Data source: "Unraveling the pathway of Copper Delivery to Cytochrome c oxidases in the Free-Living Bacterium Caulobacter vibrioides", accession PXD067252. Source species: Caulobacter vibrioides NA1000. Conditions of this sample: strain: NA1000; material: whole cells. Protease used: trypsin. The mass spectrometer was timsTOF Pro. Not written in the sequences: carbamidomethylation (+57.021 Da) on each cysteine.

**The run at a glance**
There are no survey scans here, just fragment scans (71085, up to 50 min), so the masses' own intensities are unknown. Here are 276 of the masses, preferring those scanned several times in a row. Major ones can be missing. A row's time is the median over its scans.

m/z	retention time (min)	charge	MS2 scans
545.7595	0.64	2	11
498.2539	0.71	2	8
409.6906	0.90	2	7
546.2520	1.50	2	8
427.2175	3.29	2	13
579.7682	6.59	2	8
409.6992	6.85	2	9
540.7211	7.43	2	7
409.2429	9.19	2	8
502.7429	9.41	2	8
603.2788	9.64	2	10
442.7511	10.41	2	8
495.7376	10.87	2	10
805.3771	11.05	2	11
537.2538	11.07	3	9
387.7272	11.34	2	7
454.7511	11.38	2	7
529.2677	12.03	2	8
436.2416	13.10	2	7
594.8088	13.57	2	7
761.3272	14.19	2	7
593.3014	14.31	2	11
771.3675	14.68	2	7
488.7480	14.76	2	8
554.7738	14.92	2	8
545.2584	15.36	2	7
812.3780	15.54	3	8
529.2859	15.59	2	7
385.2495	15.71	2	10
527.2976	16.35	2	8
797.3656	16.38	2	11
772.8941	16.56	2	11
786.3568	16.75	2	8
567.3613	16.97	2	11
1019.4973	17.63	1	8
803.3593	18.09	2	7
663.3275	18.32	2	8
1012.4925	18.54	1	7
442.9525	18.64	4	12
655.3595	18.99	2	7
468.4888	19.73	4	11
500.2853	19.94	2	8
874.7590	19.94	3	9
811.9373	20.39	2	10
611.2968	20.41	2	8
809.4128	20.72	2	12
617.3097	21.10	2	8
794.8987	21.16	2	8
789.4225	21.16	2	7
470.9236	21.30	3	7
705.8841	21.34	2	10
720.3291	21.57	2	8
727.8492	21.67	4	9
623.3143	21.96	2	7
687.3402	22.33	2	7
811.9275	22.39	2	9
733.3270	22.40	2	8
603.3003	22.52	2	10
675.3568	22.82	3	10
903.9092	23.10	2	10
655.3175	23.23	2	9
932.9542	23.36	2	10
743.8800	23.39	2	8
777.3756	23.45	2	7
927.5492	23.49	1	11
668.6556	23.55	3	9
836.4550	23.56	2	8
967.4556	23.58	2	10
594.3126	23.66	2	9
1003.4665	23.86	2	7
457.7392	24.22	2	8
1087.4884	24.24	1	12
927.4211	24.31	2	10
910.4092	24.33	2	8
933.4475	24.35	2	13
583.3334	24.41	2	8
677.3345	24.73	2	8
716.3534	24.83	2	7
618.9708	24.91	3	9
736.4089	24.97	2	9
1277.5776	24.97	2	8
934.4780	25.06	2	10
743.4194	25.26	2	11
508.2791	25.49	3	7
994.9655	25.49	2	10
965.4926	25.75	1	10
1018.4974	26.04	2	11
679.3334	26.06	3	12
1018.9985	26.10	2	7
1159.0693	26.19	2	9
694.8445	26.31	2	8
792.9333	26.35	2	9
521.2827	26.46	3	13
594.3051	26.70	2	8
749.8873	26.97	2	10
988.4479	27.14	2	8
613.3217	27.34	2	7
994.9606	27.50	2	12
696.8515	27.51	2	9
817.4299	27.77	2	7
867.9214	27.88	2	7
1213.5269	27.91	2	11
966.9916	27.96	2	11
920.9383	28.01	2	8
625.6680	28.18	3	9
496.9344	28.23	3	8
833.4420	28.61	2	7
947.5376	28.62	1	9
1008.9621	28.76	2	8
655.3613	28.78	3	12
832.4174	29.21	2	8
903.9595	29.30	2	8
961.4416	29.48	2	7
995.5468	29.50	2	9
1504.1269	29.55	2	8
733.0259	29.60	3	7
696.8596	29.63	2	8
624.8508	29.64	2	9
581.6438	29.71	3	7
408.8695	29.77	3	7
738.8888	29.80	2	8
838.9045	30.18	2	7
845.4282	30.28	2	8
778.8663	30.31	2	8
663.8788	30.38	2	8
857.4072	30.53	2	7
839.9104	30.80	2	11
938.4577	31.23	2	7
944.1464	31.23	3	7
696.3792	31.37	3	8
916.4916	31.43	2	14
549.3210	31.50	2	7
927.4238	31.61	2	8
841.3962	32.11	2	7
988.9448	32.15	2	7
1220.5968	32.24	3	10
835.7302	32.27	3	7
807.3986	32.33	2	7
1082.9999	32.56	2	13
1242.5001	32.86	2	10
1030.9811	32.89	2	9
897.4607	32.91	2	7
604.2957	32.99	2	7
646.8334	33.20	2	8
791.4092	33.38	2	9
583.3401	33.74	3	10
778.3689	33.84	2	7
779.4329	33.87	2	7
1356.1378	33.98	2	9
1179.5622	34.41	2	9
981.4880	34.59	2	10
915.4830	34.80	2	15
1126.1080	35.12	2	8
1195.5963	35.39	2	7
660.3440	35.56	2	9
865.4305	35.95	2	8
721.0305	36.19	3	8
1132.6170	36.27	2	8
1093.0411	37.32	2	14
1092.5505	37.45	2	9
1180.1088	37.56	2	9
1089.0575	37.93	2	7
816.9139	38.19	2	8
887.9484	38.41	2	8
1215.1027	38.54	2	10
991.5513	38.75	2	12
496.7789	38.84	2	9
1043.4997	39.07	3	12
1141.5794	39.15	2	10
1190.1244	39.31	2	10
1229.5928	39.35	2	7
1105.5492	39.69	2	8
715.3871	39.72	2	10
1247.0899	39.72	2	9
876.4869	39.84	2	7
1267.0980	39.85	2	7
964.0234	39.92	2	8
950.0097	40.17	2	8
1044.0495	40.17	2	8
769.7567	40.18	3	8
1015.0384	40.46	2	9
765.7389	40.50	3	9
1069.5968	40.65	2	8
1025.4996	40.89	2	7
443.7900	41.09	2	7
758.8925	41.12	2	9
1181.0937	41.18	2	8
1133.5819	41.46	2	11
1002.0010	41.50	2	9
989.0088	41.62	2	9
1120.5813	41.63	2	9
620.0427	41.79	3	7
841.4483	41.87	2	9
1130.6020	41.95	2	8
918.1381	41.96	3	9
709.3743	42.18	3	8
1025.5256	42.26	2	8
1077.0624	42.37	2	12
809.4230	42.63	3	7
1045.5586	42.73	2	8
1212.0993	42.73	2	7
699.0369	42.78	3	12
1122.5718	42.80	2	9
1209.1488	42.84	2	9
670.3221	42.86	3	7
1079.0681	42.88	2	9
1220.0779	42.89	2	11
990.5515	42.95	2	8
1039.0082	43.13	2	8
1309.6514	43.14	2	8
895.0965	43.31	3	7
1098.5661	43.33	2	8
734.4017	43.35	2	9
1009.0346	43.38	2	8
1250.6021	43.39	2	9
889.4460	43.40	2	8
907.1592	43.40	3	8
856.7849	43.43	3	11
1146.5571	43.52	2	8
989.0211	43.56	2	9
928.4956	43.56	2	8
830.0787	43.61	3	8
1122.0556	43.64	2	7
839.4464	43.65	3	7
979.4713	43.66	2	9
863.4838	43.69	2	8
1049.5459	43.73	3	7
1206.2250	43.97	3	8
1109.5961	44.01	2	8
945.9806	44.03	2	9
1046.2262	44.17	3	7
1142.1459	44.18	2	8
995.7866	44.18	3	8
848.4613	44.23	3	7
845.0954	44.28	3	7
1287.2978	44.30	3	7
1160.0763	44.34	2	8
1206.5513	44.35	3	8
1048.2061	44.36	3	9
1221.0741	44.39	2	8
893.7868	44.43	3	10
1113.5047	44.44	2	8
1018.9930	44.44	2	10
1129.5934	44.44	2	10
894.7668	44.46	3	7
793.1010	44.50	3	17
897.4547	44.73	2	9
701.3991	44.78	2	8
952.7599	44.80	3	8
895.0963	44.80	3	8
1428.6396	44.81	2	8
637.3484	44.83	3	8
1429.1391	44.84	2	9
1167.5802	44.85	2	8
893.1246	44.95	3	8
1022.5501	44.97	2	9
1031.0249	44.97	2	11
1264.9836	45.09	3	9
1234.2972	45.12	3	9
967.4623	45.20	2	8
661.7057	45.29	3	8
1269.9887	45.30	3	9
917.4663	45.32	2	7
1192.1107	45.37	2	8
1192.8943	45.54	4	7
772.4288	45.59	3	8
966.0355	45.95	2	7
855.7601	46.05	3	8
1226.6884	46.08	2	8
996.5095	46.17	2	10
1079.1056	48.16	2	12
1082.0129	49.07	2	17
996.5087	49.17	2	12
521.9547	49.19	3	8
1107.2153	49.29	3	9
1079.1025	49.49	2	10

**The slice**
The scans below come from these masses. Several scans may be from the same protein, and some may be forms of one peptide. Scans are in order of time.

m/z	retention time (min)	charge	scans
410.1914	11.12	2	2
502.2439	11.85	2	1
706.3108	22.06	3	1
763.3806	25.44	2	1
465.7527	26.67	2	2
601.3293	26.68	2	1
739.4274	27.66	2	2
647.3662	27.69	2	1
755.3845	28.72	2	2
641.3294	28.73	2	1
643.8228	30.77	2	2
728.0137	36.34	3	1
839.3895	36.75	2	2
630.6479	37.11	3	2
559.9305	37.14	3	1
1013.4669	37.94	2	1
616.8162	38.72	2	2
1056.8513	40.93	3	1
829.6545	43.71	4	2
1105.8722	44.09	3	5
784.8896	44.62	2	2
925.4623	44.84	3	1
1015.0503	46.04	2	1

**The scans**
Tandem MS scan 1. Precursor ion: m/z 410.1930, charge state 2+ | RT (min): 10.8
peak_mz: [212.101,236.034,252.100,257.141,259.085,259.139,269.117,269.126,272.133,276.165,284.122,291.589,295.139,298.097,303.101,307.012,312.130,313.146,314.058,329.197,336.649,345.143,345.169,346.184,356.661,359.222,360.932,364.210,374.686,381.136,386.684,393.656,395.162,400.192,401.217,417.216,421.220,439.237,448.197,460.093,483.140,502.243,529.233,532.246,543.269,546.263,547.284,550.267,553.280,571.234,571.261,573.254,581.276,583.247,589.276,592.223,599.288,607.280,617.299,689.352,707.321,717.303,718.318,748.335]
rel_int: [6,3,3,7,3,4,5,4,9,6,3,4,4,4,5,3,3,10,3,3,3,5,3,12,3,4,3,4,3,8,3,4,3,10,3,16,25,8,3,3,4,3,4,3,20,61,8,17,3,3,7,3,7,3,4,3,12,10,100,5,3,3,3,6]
Peaks accounted for:
| m/z | ion |
|---|---|
| 346.184 | y3 |
| 417.216 | y4 |
| 546.263 | y5 |
| 617.299 | y6 |
| 748.335 | y7 |
| 272.133 | y2-NH3 |
| 400.192 | y4-NH3 |
| 529.233 | y5-NH3 |
| 599.288 | y6-H2O |
Interpretation: AMAEAGNR (confident)
Source protein: 3-oxoacyl-[acyl-carrier-protein] synthase 1 (CCNA_03835, A0A0H3CCM3)

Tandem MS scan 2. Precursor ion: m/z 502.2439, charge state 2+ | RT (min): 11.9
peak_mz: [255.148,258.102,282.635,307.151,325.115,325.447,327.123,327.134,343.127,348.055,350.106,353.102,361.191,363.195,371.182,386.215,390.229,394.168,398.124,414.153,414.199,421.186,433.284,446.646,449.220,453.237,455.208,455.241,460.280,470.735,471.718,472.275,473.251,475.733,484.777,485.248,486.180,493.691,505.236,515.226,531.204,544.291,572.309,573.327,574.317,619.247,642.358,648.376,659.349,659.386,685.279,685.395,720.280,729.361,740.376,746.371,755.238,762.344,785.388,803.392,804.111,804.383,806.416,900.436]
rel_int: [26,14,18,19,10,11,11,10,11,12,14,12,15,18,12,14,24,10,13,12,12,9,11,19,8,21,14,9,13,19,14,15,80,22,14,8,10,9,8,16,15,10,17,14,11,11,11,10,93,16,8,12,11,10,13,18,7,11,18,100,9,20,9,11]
Peaks accounted for:
| m/z | ion |
|---|---|
| 386.215 | y3 |
| 473.251 | y4 |
| 572.309 | y5 |
| 659.349 | y6 |
| 746.371 | y7 |
| 803.392 | y8 |
| 258.102 | b3 |
| 255.148 | y2-NH3 |
| 455.241 | y4-H2O |
| 729.361 | y7-NH3 |
| 785.388 | y8-H2O |
| 327.134 | b4-H2O |
| 414.153 | b5-H2O |
Interpretation: AEGSSVSNPR (confident)
Source protein: tRNA(Ile)-lysidine synthase (tilS, Q9A3H7)

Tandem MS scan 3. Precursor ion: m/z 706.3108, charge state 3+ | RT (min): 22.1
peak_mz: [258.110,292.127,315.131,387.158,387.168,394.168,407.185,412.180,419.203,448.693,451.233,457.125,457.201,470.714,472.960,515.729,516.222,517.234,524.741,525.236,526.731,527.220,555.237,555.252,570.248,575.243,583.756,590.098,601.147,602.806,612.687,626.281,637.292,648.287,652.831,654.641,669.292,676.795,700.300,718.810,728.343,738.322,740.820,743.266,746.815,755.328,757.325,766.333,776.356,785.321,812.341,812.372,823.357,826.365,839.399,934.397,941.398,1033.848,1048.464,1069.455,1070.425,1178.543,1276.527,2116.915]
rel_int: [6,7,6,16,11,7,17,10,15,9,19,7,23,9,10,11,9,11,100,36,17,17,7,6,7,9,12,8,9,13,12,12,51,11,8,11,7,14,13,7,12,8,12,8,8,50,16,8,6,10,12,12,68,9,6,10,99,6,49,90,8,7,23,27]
Peaks accounted for:
| m/z | ion |
|---|---|
| 451.233 | y3 |
| 637.292 | y5 |
| 766.333 | y6 |
| 823.357 | y7 |
| 412.180 | y7(2+) |
| 1048.464 | y9 |
| 524.741 | y9(2+) |
| 387.158 | b3 |
| 555.252 | b5 |
| 626.281 | b6 |
| 755.328 | b7 |
| 812.341 | b8 |
| 941.398 | b9 |
| 1069.455 | b10 |
| 583.756 | b11(2+) |
| 740.820 | b14(2+) |
| 934.397 | y8-NH3 |
| 515.729 | y9-H2O(2+) |
| 516.222 | y9-NH3(2+) |
| 575.243 | b11-NH3(2+) |
| 700.300 | precursor-H2O(3+) |
| 2116.915 | precursor |
| 258.110 | internal EQ |
| 315.131 | internal GEQ |
| 555.237 | internal PAAEGE |
Interpretation: DDRPAAEGEQPQGEGEFRE (confident)
Source protein: DUF4167 domain-containing protein (CCNA_00920, A0A0H3C6N5)

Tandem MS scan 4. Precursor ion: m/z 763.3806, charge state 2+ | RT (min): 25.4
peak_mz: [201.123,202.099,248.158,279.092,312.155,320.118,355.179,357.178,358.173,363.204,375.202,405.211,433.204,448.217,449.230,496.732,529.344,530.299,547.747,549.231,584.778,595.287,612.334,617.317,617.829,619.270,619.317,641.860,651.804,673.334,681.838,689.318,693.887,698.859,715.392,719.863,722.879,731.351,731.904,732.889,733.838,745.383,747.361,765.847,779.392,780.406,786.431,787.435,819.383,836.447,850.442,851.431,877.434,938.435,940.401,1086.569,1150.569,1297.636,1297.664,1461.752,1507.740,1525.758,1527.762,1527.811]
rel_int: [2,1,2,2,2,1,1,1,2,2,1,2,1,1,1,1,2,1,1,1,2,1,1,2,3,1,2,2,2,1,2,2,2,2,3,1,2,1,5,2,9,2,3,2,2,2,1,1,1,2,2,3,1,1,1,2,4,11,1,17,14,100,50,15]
Peaks accounted for:
| m/z | ion |
|---|---|
| 248.158 | y2 |
| 779.392 | y7 |
| 1150.569 | y11 |
| 1297.636 | y12 |
| 698.859 | y13(2+) |
| 433.204 | b4 |
| 747.361 | b7 |
| 715.392 | y7-CH4SO |
| 786.431 | y8-CH4SO |
| 1086.569 | y11-CH4SO |
| 358.173 | b3-H2O |
| 201.123 | a2 |
| 405.211 | a4 |
| 787.435 | y8-CH4SO M+1 |
Interpretation: EVFGDKAPM[+15.9949]ISSTK (probable)
Source protein: 3-oxoacyl-[acyl-carrier-protein] synthase 1 (CCNA_03835, A0A0H3CCM3)

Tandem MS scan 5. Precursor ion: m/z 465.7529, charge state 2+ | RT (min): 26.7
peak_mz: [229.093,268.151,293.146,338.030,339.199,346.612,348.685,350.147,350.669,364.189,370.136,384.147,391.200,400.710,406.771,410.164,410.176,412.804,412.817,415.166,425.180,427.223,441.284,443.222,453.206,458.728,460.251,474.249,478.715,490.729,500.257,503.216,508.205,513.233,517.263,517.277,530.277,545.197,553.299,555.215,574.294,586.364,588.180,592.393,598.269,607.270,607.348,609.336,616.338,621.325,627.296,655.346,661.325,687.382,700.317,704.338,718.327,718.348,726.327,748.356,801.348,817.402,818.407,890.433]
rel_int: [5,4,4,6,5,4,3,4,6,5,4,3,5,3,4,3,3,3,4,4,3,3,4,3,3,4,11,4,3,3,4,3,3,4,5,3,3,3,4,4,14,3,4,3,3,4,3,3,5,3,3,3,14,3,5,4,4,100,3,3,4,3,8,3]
Peaks accounted for:
| m/z | ion |
|---|---|
| 460.251 | y4 |
| 517.277 | y5 |
| 574.294 | y6 |
| 661.325 | y7 |
| 718.348 | y8 |
| 655.346 | b8 |
| 443.222 | y4-NH3 |
| 350.669 | y8-H2O(2+) |
| 339.199 | b4-H2O |
Interpretation: IVGSGGPSTR (confident)
Source protein: 3-oxoacyl-[acyl-carrier-protein] synthase 1 (CCNA_03835, A0A0H3CCM3)

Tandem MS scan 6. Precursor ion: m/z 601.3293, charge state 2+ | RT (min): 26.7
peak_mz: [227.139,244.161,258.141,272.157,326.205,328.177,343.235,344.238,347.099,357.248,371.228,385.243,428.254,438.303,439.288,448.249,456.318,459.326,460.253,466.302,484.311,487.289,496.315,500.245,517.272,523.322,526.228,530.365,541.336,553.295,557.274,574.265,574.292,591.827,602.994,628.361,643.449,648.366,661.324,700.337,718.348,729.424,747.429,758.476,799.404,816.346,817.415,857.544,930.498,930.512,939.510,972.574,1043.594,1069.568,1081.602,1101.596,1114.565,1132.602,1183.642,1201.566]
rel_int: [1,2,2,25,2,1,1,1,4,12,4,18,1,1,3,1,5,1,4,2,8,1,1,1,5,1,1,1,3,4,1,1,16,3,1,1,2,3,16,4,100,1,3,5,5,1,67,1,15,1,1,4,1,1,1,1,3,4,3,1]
Compared with scan 5, the neutral mass is about 271.15 Da heavier. Recurring here: scan 5's y4, y5, y6, y7 and y8.
Peaks accounted for:
| m/z | ion |
|---|---|
| 460.253 | y4 |
| 517.272 | y5 |
| 574.292 | y6 |
| 661.324 | y7 |
| 718.348 | y8 |
| 817.415 | y9 |
| 930.498 | y10 |
| 1043.594 | y11 |
| 272.157 | b3 |
| 385.243 | b4 |
| 484.311 | b5 |
| 541.336 | b6 |
| 628.361 | b7 |
| 500.245 | y5-NH3 |
| 557.274 | y6-NH3 |
| 700.337 | y8-H2O |
| 799.404 | y9-H2O |
| 466.302 | b5-H2O |
| 523.322 | b6-H2O |
| 244.161 | a3 |
| 357.248 | a4 |
| 456.318 | a5 |
Interpretation: TGLIVGSGGPSTR (confident)
Source protein: 3-oxoacyl-[acyl-carrier-protein] synthase 1 (CCNA_03835, A0A0H3CCM3)
Looks chimeric with: ACDVDLAALKK/2 at m/z 602.32, with b3 347.099, y4 459.326, y5 530.365, y6 643.449, y7 758.476, y8 857.544, y9 972.574, y10 1132.602

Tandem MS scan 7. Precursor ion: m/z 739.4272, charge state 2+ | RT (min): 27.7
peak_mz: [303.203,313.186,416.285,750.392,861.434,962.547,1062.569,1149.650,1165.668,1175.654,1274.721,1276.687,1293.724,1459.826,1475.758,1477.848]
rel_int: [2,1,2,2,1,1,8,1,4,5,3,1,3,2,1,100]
Peaks accounted for:
| m/z | ion |
|---|---|
| 303.203 | y3 |
| 416.285 | y4 |
| 1165.668 | y11 |
| 1293.724 | y12 |
| 313.186 | b3 |
| 1062.569 | b10 |
| 1175.654 | b11 |
| 1274.721 | b12 |
| 1477.848 | precursor |
Interpretation: AIQPNRPVADIVGK (probable)
Source protein: DUF4167 domain-containing protein (CCNA_00920, A0A0H3C6N5)

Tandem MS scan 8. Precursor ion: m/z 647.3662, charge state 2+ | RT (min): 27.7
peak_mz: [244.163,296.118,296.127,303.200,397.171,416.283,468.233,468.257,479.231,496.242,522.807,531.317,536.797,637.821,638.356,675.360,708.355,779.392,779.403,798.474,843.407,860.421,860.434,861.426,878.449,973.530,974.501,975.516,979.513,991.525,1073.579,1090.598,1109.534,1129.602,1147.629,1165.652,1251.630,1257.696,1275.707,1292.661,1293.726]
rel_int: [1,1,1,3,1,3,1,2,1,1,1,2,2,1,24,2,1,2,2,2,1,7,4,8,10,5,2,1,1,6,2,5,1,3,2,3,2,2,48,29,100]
Against scan 7, the neutral mass is about 184.12 Da lighter. The peaks in common include that scan's y3, y4 and y11. Moved by the same mass: that scan's b10 to 878.449 (b8 here), b11 to 991.525 (b9 here), b12 to 1090.598 (b10 here).
Peaks accounted for:
| m/z | ion |
|---|---|
| 303.200 | y3 |
| 416.283 | y4 |
| 531.317 | y5 |
| 798.474 | y8 |
| 1165.652 | y11 |
| 878.449 | b8 |
| 991.525 | b9 |
| 1090.598 | b10 |
| 1147.629 | b11 |
| 479.231 | b4-NH3 |
| 675.360 | b6-NH3 |
| 860.434 | b8-H2O |
| 861.426 | b8-NH3 |
| 973.530 | b9-H2O |
| 974.501 | b9-NH3 |
| 1073.579 | b10-NH3 |
| 536.797 | b10-H2O(2+) |
| 1129.602 | b11-H2O |
| 638.356 | precursor-H2O(2+) |
| 1293.726 | precursor |
Interpretation: QPNRPVADIVGK (confident)
Source protein: DUF4167 domain-containing protein (CCNA_00920, A0A0H3C6N5)

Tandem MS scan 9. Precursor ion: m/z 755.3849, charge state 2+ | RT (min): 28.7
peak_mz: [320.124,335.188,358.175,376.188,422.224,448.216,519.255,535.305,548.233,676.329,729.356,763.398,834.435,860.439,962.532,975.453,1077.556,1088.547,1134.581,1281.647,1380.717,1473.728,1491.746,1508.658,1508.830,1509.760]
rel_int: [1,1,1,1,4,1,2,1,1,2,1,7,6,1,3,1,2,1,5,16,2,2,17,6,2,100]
Against scan 4, this peptide measures about 15.99 Da lighter. Moved by the same mass: scan 4's y7 to 763.398, y11 to 1134.581, y12 to 1281.647.
Peaks accounted for:
| m/z | ion |
|---|---|
| 335.188 | y3 |
| 422.224 | y4 |
| 535.305 | y5 |
| 763.398 | y7 |
| 834.435 | y8 |
| 962.532 | y9 |
| 1077.556 | y10 |
| 1134.581 | y11 |
| 1281.647 | y12 |
| 1380.717 | y13 |
| 376.188 | b3 |
| 548.233 | b5 |
| 676.329 | b6 |
| 975.453 | b9 |
| 1088.547 | b10 |
| 358.175 | b3-H2O |
| 729.356 | b7-H2O |
| 1509.760 | precursor |
| 320.124 | internal FGD |
| 448.216 | internal FGDK |
Interpretation: EVFGDKAPMISSTK (confident)
Source protein: 3-oxoacyl-[acyl-carrier-protein] synthase 1 (CCNA_03835, A0A0H3CCM3)

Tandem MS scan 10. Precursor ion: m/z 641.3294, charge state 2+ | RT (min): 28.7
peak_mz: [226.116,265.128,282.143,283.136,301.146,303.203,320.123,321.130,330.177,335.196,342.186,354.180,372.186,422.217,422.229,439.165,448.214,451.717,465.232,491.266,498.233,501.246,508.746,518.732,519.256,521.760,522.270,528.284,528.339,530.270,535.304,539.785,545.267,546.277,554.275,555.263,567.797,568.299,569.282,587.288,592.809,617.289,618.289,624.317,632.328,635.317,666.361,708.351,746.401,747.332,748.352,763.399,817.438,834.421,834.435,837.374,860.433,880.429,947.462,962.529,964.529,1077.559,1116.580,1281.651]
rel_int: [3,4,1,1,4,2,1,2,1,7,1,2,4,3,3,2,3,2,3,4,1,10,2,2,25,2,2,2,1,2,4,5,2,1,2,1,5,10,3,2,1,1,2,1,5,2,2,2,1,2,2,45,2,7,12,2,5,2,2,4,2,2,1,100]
Against scan 9, the neutral mass is about 228.11 Da lighter. Recurring here: scan 9's y3, y4, y5, y7, y8, y9 and y10. Shifted by that mass: that scan's b5 to 320.123 (b3 here), b6 to 448.214 (b4 here), b10 to 860.433 (b8 here).
Peaks accounted for:
| m/z | ion |
|---|---|
| 335.196 | y3 |
| 422.229 | y4 |
| 535.304 | y5 |
| 666.361 | y6 |
| 763.399 | y7 |
| 834.435 | y8 |
| 962.529 | y9 |
| 1077.559 | y10 |
| 567.797 | y11(2+) |
| 320.123 | b3 |
| 448.214 | b4 |
| 519.256 | b5 |
| 860.433 | b8 |
| 947.462 | b9 |
| 530.270 | y10-H2O(2+) |
| 1116.580 | y11-H2O |
| 501.246 | b5-H2O |
| 465.232 | b9-H2O(2+) |
| 508.746 | b10-H2O(2+) |
| 632.328 | precursor-H2O(2+) |
| 1281.651 | precursor |
| 342.186 | internal PMI |
| 372.186 | internal GDKA |
Interpretation: FGDKAPMISSTK (confident)
Source protein: 3-oxoacyl-[acyl-carrier-protein] synthase 1 (CCNA_03835, A0A0H3CCM3)

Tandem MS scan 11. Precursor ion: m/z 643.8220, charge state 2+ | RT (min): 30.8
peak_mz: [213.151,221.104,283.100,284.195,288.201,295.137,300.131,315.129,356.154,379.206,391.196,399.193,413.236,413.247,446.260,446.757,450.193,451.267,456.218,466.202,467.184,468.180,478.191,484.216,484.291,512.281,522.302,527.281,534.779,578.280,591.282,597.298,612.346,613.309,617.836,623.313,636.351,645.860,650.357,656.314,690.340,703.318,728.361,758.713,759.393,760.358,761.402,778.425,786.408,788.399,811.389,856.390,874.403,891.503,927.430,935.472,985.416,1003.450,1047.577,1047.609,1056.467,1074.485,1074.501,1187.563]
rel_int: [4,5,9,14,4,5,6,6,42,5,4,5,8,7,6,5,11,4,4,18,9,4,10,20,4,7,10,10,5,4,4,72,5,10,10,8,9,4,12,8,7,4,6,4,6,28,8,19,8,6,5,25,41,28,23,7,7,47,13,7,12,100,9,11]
Peaks accounted for:
| m/z | ion |
|---|---|
| 356.154 | y3 |
| 484.216 | y4 |
| 597.298 | y5 |
| 760.358 | y6 |
| 874.403 | y7 |
| 1003.450 | y8 |
| 1074.485 | y9 |
| 1187.563 | y10 |
| 284.195 | b3 |
| 413.236 | b4 |
| 527.281 | b5 |
| 690.340 | b6 |
| 534.779 | b9(2+) |
| 466.202 | y4-H2O |
| 467.184 | y4-NH3 |
| 856.390 | y7-H2O |
| 1056.467 | y9-H2O |
| 786.408 | b7-NH3 |
| 315.129 | internal AEN |
| 379.206 | internal LQH |
| 391.196 | internal NYL |
| 478.191 | internal AENY |
Interpretation: VLAENYLQHAE (confident)
Source protein: DUF4167 domain-containing protein (CCNA_00920, A0A0H3C6N5)

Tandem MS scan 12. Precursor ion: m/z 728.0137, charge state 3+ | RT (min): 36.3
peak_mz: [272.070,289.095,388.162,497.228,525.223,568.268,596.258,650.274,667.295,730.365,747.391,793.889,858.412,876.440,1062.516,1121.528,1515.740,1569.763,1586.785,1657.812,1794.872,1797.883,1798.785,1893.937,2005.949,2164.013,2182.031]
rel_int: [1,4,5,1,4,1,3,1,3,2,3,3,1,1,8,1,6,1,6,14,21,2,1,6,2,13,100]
Peaks accounted for:
| m/z | ion |
|---|---|
| 747.391 | y6 |
| 876.440 | y7 |
| 1062.516 | y8 |
| 1515.740 | y12 |
| 1586.785 | y13 |
| 793.889 | y13(2+) |
| 1657.812 | y14 |
| 1794.872 | y15 |
| 1893.937 | y16 |
| 289.095 | b2 |
| 388.162 | b3 |
| 525.223 | b4 |
| 596.258 | b5 |
| 667.295 | b6 |
| 730.365 | y6-NH3 |
| 858.412 | y7-H2O |
| 1569.763 | y13-NH3 |
| 272.070 | b2-NH3 |
| 650.274 | b6-NH3 |
| 497.228 | a4 |
| 568.268 | a5 |
| 2182.031 | precursor |
Interpretation: CQVHAAPQIDWEAMVDRR (probable)
Source protein: 3-oxoacyl-[acyl-carrier-protein] synthase 1 (CCNA_03835, A0A0H3CCM3)

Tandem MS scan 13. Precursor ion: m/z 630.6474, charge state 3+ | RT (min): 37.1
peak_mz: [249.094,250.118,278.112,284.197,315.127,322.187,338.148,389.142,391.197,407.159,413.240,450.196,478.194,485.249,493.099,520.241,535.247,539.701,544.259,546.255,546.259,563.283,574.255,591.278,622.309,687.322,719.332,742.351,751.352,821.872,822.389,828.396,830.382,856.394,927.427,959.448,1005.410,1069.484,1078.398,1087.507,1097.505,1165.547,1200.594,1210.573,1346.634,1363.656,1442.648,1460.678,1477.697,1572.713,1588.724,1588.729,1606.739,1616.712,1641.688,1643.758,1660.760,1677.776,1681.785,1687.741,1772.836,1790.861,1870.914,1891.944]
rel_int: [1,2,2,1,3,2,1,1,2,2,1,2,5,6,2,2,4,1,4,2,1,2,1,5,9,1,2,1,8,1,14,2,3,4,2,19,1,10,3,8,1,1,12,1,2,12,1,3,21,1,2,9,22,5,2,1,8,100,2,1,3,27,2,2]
Relative to scan 11, this peptide measures about 603.29 Da heavier. The peaks in common include scan 11's b3 and b4. Moved by the same mass: that scan's y3 to 959.448 (y7 here), y4 to 1087.507 (y8 here), y5 to 1200.594 (y9 here), y6 to 1363.656 (y10 here), y7 to 1477.697 (y11 here).
Peaks accounted for:
| m/z | ion |
|---|---|
| 322.187 | y2 |
| 485.249 | y3 |
| 622.309 | y4 |
| 751.352 | y5 |
| 822.389 | y6 |
| 959.448 | y7 |
| 1087.507 | y8 |
| 544.259 | y8(2+) |
| 1200.594 | y9 |
| 1363.656 | y10 |
| 1477.697 | y11 |
| 1606.739 | y12 |
| 1677.776 | y13 |
| 1790.861 | y14 |
| 284.197 | b3 |
| 413.240 | b4 |
| 535.247 | y8-H2O(2+) |
| 1346.634 | y10-NH3 |
| 1460.678 | y11-NH3 |
| 1588.729 | y12-H2O |
| 1660.760 | y13-NH3 |
| 830.382 | y13-H2O(2+) |
| 1772.836 | y14-H2O |
| 250.118 | internal NY-CO |
| 278.112 | internal NY |
| 315.127 | internal AEN |
| 338.148 | internal HAE |
| 389.142 | internal ENY-H2O |
| 391.197 | internal NYL |
| 407.159 | internal ENY |
| 478.194 | internal AENY |
| 520.241 | internal ENYL |
Interpretation: VLAENYLQHAEHYFR (confident)
Source protein: DUF4167 domain-containing protein (CCNA_00920, A0A0H3C6N5)

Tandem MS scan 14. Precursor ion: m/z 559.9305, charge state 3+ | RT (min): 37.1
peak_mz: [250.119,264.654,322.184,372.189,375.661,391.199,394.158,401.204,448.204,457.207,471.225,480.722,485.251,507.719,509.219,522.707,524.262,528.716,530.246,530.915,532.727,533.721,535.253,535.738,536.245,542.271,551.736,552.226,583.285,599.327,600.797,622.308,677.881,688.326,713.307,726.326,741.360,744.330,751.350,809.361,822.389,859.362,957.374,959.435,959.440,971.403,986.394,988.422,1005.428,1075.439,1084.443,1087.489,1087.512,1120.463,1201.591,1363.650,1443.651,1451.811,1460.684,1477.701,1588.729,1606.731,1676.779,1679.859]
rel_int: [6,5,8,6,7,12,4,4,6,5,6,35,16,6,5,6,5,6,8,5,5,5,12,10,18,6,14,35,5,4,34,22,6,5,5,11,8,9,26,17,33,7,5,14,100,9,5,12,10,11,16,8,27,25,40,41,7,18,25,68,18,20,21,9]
Relative to scan 13, the neutral mass is about 212.15 Da lighter. Shared peaks include that scan's y4, y5, y6, y7, y8, y10, y11 and y12.
Peaks accounted for:
| m/z | ion |
|---|---|
| 322.184 | y2 |
| 485.251 | y3 |
| 622.308 | y4 |
| 751.350 | y5 |
| 822.389 | y6 |
| 959.440 | y7 |
| 1087.512 | y8 |
| 600.797 | y9(2+) |
| 1363.650 | y10 |
| 1477.701 | y11 |
| 1606.731 | y12 |
| 471.225 | y7-H2O(2+) |
| 535.253 | y8-H2O(2+) |
| 535.738 | y8-NH3(2+) |
| 1460.684 | y11-NH3 |
| 1588.729 | y12-H2O |
| 391.199 | internal NYL |
| 542.271 | internal YLQH |
Interpretation: AENYLQHAEHYFR (confident)
Source protein: DUF4167 domain-containing protein (CCNA_00920, A0A0H3C6N5)

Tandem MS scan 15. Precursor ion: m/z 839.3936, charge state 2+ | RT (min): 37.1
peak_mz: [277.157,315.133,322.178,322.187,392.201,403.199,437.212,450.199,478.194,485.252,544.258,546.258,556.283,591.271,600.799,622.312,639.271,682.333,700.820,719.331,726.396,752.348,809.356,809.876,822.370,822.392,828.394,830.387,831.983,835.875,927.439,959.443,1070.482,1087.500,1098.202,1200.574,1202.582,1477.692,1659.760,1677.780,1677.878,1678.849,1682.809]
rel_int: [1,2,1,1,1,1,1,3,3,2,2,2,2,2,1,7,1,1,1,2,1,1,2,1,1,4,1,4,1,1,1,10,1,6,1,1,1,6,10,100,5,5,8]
The same neutral mass as scan 14, at another charge and at about the same time. The peaks in common include scan 14's y2, y3, y4, y6, y7, y8, y9(2+) and y11.
Peaks accounted for:
| m/z | ion |
|---|---|
| 322.187 | y2 |
| 485.252 | y3 |
| 622.312 | y4 |
| 822.392 | y6 |
| 959.443 | y7 |
| 1087.500 | y8 |
| 544.258 | y8(2+) |
| 1200.574 | y9 |
| 600.799 | y9(2+) |
| 682.333 | y10(2+) |
| 1477.692 | y11 |
| 315.133 | b3 |
| 478.194 | b4 |
| 591.271 | b5 |
| 719.331 | b6 |
| 927.439 | b8 |
| 752.348 | b12(2+) |
| 1070.482 | y8-NH3 |
| 450.199 | a4 |
| 830.387 | precursor-H2O(2+) |
| 1677.780 | precursor |
Interpretation: AENYLQHAEHYFR (confident)
Source protein: DUF4167 domain-containing protein (CCNA_00920, A0A0H3C6N5)

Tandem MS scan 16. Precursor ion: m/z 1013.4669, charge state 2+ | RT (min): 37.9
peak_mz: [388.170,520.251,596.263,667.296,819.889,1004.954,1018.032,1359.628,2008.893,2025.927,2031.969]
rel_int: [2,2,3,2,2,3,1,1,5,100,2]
Against scan 12, the neutral mass is about 156.10 Da lighter. The peaks in common include scan 12's b3, b5 and b6. Moved by the same mass: that scan's y12 to 1359.628 (y11 here).
Peaks accounted for:
| m/z | ion |
|---|---|
| 520.251 | y4 |
| 1359.628 | y11 |
| 819.889 | y14(2+) |
| 388.170 | b3 |
| 596.263 | b5 |
| 667.296 | b6 |
| 1004.954 | precursor-NH3(2+) |
| 2025.927 | precursor |
Interpretation: CQVHAAPQIDWEAMVDR (probable)
Source protein: 3-oxoacyl-[acyl-carrier-protein] synthase 1 (CCNA_03835, A0A0H3CCM3)

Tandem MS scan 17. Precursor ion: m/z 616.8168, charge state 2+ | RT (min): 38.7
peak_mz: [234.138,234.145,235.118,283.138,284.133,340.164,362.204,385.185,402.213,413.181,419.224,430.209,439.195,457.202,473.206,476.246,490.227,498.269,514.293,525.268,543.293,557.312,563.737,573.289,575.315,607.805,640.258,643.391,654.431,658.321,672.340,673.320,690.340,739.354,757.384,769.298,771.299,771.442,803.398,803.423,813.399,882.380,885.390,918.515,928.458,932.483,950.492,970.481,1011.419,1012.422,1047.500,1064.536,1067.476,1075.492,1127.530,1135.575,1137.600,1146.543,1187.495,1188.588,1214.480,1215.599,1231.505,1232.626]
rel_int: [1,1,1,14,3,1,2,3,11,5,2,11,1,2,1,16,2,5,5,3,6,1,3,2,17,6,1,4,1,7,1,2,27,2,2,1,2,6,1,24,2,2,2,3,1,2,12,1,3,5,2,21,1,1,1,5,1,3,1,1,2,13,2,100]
Peaks accounted for:
| m/z | ion |
|---|---|
| 543.293 | y4 |
| 658.321 | y5 |
| 575.315 | b4 |
| 690.340 | b5 |
| 607.805 | precursor-H2O(2+) |
| 1232.626 | precursor |
Interpretation: FRDRDDRPR (likely)
Source protein: DUF4167 domain-containing protein (CCNA_00920, A0A0H3C6N5), if the peptide is right

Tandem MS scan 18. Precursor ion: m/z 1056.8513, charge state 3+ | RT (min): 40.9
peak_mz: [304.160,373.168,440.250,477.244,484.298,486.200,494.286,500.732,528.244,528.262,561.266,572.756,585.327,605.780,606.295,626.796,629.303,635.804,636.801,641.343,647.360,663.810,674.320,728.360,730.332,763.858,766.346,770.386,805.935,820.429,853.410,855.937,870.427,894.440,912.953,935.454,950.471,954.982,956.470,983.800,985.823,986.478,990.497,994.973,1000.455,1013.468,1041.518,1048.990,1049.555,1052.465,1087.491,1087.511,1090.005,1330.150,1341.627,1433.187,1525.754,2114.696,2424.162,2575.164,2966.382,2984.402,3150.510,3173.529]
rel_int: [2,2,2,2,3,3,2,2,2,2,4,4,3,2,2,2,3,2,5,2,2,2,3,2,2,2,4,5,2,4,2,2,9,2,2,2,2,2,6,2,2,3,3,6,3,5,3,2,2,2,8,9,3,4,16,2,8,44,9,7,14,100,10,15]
Peaks accounted for:
| m/z | ion |
|---|---|
| 304.160 | y2 |
| 528.244 | y4 |
| 641.343 | y5 |
| 770.386 | y6 |
| 1000.455 | y8 |
| 500.732 | y8(2+) |
| 1087.511 | y9 |
| 629.303 | y11(2+) |
| 730.332 | y13(2+) |
| 986.478 | y18(2+) |
| 2424.162 | y22 |
| 2984.402 | y28 |
| 440.250 | b5 |
| 1525.754 | b15 |
| 912.953 | b18(2+) |
| 956.470 | b19(2+) |
| 1041.518 | b21(2+) |
| 1433.187 | b28(2+) |
| 853.410 | y7-H2O |
| 663.810 | y12-H2O(2+) |
| 2966.382 | y28-H2O |
| 561.266 | internal PGTAYA |
Interpretation: LAPGTAYAHIAMEQAIADSGLSETELSHER (possible); alternatively LAPGTAYAHIAMEQAIADSGLSETEISHER (possible)
The sequence fits with Ile and with Leu.
Source protein: 3-oxoacyl-[acyl-carrier-protein] synthase 1 (CCNA_03835, A0A0H3CCM3)

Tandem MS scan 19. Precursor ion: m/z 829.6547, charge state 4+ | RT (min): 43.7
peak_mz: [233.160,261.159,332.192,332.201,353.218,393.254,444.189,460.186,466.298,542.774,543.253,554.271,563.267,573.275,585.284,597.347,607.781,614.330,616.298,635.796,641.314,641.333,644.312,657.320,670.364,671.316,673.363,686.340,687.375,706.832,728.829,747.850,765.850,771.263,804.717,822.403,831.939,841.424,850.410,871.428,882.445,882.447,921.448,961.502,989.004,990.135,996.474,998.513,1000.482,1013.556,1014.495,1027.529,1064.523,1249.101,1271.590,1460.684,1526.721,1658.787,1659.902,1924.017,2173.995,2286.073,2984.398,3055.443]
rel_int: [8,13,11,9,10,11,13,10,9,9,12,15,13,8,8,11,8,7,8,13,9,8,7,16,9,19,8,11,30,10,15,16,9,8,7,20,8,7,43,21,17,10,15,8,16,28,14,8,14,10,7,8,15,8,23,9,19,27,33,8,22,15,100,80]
Peaks accounted for:
| m/z | ion |
|---|---|
| 641.333 | y5 |
| 871.428 | y7 |
| 1000.482 | y8 |
| 765.850 | y14(2+) |
| 822.403 | y15(2+) |
| 2173.995 | y20 |
| 2984.398 | y28 |
| 3055.443 | y29 |
| 261.159 | b2 |
| 332.201 | b3 |
| 460.186 | internal AMEQ |
Interpretation: FLAPGTAYAHIAMEQAIADSGLSETELSHER (possible); alternatively FLAPGTAYAHIAMEQAIADSGLSETEISHER (possible)
The sequence fits with Ile and with Leu.
Source protein: 3-oxoacyl-[acyl-carrier-protein] synthase 1 (CCNA_03835, A0A0H3CCM3)

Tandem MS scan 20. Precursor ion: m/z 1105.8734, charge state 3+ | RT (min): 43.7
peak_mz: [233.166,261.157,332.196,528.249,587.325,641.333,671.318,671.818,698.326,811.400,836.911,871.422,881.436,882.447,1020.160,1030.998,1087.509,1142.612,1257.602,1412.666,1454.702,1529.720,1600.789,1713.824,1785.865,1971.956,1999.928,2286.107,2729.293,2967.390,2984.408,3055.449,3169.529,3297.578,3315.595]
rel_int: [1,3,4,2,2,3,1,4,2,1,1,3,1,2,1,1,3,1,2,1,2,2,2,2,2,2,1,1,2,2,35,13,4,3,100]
Peaks accounted for:
| m/z | ion |
|---|---|
| 528.249 | y4 |
| 641.333 | y5 |
| 871.422 | y7 |
| 1087.509 | y9 |
| 1257.602 | y11 |
| 2729.293 | y25 |
| 2984.408 | y28 |
| 3055.449 | y29 |
| 261.157 | b2 |
| 332.196 | b3 |
| 587.325 | b6 |
| 1142.612 | b11 |
| 836.911 | b16(2+) |
| 1785.865 | b17 |
| 1971.956 | b19 |
| 2967.390 | y28-NH3 |
| 233.166 | a2 |
| 3315.595 | precursor |
Interpretation: FLAPGTAYAHIAMEQAIADSGLSETELSHER (possible); alternatively FLAPGTAYAHIAMEQAIADSGLSETEISHER (possible)
The sequence fits with Ile and with Leu.
Source protein: 3-oxoacyl-[acyl-carrier-protein] synthase 1 (CCNA_03835, A0A0H3CCM3)

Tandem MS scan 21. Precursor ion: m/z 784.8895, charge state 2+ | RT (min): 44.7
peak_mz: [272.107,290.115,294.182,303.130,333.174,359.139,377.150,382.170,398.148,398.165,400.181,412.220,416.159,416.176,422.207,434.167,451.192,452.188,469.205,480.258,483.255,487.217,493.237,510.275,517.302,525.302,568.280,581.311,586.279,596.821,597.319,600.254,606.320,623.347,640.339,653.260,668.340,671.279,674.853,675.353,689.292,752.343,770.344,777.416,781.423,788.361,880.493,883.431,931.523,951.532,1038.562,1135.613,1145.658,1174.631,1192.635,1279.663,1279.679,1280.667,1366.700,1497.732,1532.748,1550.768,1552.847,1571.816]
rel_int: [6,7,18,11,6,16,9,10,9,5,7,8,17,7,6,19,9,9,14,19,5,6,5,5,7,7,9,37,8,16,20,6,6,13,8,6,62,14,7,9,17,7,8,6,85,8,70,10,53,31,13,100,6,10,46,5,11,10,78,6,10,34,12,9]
Peaks accounted for:
| m/z | ion |
|---|---|
| 294.182 | y2 |
| 480.258 | y3 |
| 581.311 | y4 |
| 668.340 | y5 |
| 781.423 | y6 |
| 880.493 | y7 |
| 951.532 | y8 |
| 1038.562 | y9 |
| 1135.613 | y10 |
| 1192.635 | y11 |
| 596.821 | y11(2+) |
| 1279.663 | y12 |
| 640.339 | y12(2+) |
| 1366.700 | y13 |
| 1497.732 | y14 |
| 290.115 | b3 |
| 377.150 | b4 |
| 434.167 | b5 |
| 689.292 | b8 |
| 788.361 | b9 |
| 1174.631 | y11-H2O |
| 674.853 | y13-H2O(2+) |
| 272.107 | b3-H2O |
| 359.139 | b4-H2O |
| 416.159 | b5-H2O |
| 671.279 | b8-H2O |
| 770.344 | b9-H2O |
| 883.431 | b10-H2O |
| 597.319 | y11(2+) M+1 |
| 675.353 | y13-H2O(2+) M+1 |
Interpretation: AMSSGPSAVLSTWFK (confident)
Source protein: 3-oxoacyl-[acyl-carrier-protein] synthase 1 (CCNA_03835, A0A0H3CCM3)

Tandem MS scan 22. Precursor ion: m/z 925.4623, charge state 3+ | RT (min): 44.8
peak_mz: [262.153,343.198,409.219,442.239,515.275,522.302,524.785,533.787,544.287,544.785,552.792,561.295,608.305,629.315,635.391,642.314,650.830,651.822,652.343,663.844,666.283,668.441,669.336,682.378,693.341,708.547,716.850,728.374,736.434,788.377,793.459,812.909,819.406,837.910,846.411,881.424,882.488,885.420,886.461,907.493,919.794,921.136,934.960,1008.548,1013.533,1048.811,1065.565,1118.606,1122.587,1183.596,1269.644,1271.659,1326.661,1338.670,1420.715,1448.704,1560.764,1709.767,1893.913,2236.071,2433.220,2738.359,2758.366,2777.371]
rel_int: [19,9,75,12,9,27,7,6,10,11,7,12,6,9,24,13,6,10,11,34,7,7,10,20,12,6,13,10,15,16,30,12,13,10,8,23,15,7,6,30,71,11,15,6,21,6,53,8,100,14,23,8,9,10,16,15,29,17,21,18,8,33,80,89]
Peaks accounted for:
| m/z | ion |
|---|---|
| 262.153 | y2 |
| 409.219 | y3 |
| 522.302 | y4 |
| 635.391 | y5 |
| 736.434 | y6 |
| 793.459 | y7 |
| 907.493 | y8 |
| 1008.548 | y9 |
| 1065.565 | y10 |
| 1122.587 | y11 |
| 1269.644 | y12 |
| 1326.661 | y13 |
| 663.844 | y13(2+) |
| 1560.764 | y15 |
| 837.910 | y16(2+) |
| 881.424 | y17(2+) |
| 343.198 | b3 |
| 682.378 | b6 |
| 882.488 | b8 |
| 1013.533 | b9 |
| 1448.704 | b13 |
| 1183.596 | b23(2+) |
| 524.785 | y10-NH3(2+) |
| 552.792 | y11-H2O(2+) |
| 728.374 | y14-H2O(2+) |
| 1271.659 | y24-H2O(2+) |
| 642.314 | b12-H2O(2+) |
| 846.411 | b16-H2O(2+) |
| 2236.071 | b22-NH3 |
| 1420.715 | a13 |
| 919.794 | precursor-NH3(3+) |
Interpretation: VDKPLETVMSNSFGFGGTNGTLIFSR (confident)
Source protein: 3-oxoacyl-[acyl-carrier-protein] synthase 1 (CCNA_03835, A0A0H3CCM3)

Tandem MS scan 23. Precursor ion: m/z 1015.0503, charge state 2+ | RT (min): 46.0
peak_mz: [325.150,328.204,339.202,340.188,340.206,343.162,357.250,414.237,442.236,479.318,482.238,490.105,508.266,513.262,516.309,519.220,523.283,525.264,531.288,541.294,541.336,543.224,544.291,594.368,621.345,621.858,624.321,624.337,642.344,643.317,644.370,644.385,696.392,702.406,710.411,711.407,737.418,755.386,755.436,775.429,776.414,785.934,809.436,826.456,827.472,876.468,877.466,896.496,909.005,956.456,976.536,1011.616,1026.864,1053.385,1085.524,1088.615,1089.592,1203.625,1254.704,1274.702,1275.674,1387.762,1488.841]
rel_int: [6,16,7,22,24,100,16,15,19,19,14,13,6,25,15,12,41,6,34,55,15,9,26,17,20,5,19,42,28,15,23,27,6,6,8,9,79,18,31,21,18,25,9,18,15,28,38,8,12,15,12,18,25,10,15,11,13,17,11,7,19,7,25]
Peaks accounted for:
| m/z | ion |
|---|---|
| 531.288 | y5 |
| 644.370 | y6 |
| 876.468 | y8 |
| 1088.615 | y10 |
| 1203.625 | y11 |
| 1274.702 | y12 |
| 1387.762 | y13 |
| 343.162 | b4 |
| 442.236 | b5 |
| 541.294 | b6 |
| 642.344 | b7 |
| 755.436 | b8 |
| 826.456 | b9 |
| 1254.704 | b13 |
| 785.934 | y15-NH3(2+) |
| 325.150 | b4-H2O |
| 523.283 | b6-H2O |
| 624.337 | b7-H2O |
| 737.418 | b8-H2O |
| 414.237 | a5 |
Interpretation: DVAGVVTIADLVTMLGLDAR (confident)
Source protein: ThiaminS ubiquitin-like sulfur carrier protein ThiS (thiS, A0A0H3C965)

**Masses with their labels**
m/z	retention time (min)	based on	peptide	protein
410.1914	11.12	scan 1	AMAEAGNR	3-oxoacyl-[acyl-carrier-protein] synthase 1 (A0A0H3CCM3)
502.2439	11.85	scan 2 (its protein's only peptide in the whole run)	AEGSSVSNPR	tilS (rests on one peptide)
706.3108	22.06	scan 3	DDRPAAEGEQPQGEGEFRE	DUF4167 domain-containing protein (A0A0H3C6N5)
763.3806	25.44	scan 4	EVFGDKAPM[+15.9949]ISSTK	3-oxoacyl-[acyl-carrier-protein] synthase 1 (A0A0H3CCM3)
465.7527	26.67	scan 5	IVGSGGPSTR	3-oxoacyl-[acyl-carrier-protein] synthase 1 (A0A0H3CCM3)
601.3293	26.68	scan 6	TGLIVGSGGPSTR	3-oxoacyl-[acyl-carrier-protein] synthase 1 (A0A0H3CCM3)
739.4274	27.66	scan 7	AIQPNRPVADIVGK	DUF4167 domain-containing protein (A0A0H3C6N5)
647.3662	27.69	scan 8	QPNRPVADIVGK	DUF4167 domain-containing protein (A0A0H3C6N5)
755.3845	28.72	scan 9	EVFGDKAPMISSTK	3-oxoacyl-[acyl-carrier-protein] synthase 1 (A0A0H3CCM3)
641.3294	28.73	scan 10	FGDKAPMISSTK	3-oxoacyl-[acyl-carrier-protein] synthase 1 (A0A0H3CCM3)
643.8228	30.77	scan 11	VLAENYLQHAE	DUF4167 domain-containing protein (A0A0H3C6N5)
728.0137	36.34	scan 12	CQVHAAPQIDWEAMVDRR	3-oxoacyl-[acyl-carrier-protein] synthase 1 (A0A0H3CCM3)
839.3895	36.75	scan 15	AENYLQHAEHYFR	DUF4167 domain-containing protein (A0A0H3C6N5)
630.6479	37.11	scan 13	VLAENYLQHAEHYFR	DUF4167 domain-containing protein (A0A0H3C6N5)
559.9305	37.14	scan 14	AENYLQHAEHYFR	DUF4167 domain-containing protein (A0A0H3C6N5)
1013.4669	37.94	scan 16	CQVHAAPQIDWEAMVDR	3-oxoacyl-[acyl-carrier-protein] synthase 1 (A0A0H3CCM3)
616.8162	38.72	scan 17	FRDRDDRPR (uncertain)	DUF4167 domain-containing protein (A0A0H3C6N5), if the peptide is right
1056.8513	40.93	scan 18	LAPGTAYAHIAMEQAIADSGLSETELSHER (I or L uncertain)	3-oxoacyl-[acyl-carrier-protein] synthase 1 (A0A0H3CCM3)
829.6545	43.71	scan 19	FLAPGTAYAHIAMEQAIADSGLSETELSHER (I or L uncertain)	3-oxoacyl-[acyl-carrier-protein] synthase 1 (A0A0H3CCM3)
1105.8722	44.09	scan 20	FLAPGTAYAHIAMEQAIADSGLSETELSHER (I or L uncertain)	3-oxoacyl-[acyl-carrier-protein] synthase 1 (A0A0H3CCM3)
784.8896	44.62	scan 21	AMSSGPSAVLSTWFK	3-oxoacyl-[acyl-carrier-protein] synthase 1 (A0A0H3CCM3)
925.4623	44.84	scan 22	VDKPLETVMSNSFGFGGTNGTLIFSR	3-oxoacyl-[acyl-carrier-protein] synthase 1 (A0A0H3CCM3)
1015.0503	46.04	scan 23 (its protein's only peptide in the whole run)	DVAGVVTIADLVTMLGLDAR	thiS (rests on one peptide)

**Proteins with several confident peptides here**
- Scans 1, 4, 5, 6, 9, 10, 12, 16, 18, 19, 20, 21 and 22: 11 peptides of 3-oxoacyl-[acyl-carrier-protein] synthase 1 (CCNA_03835, A0A0H3CCM3). These scans cover residues 46-63, 67-110, 135-149, 282-289, 314-327 and 377-402 of its 403 residues.
- Scans 3, 7, 8, 11, 13, 14 and 15: 6 peptides of DUF4167 domain-containing protein (CCNA_00920, A0A0H3C6N5). These scans cover residues 67-81, 85-98 and 235-253 of its 370 residues. Scan 17 may belong here too.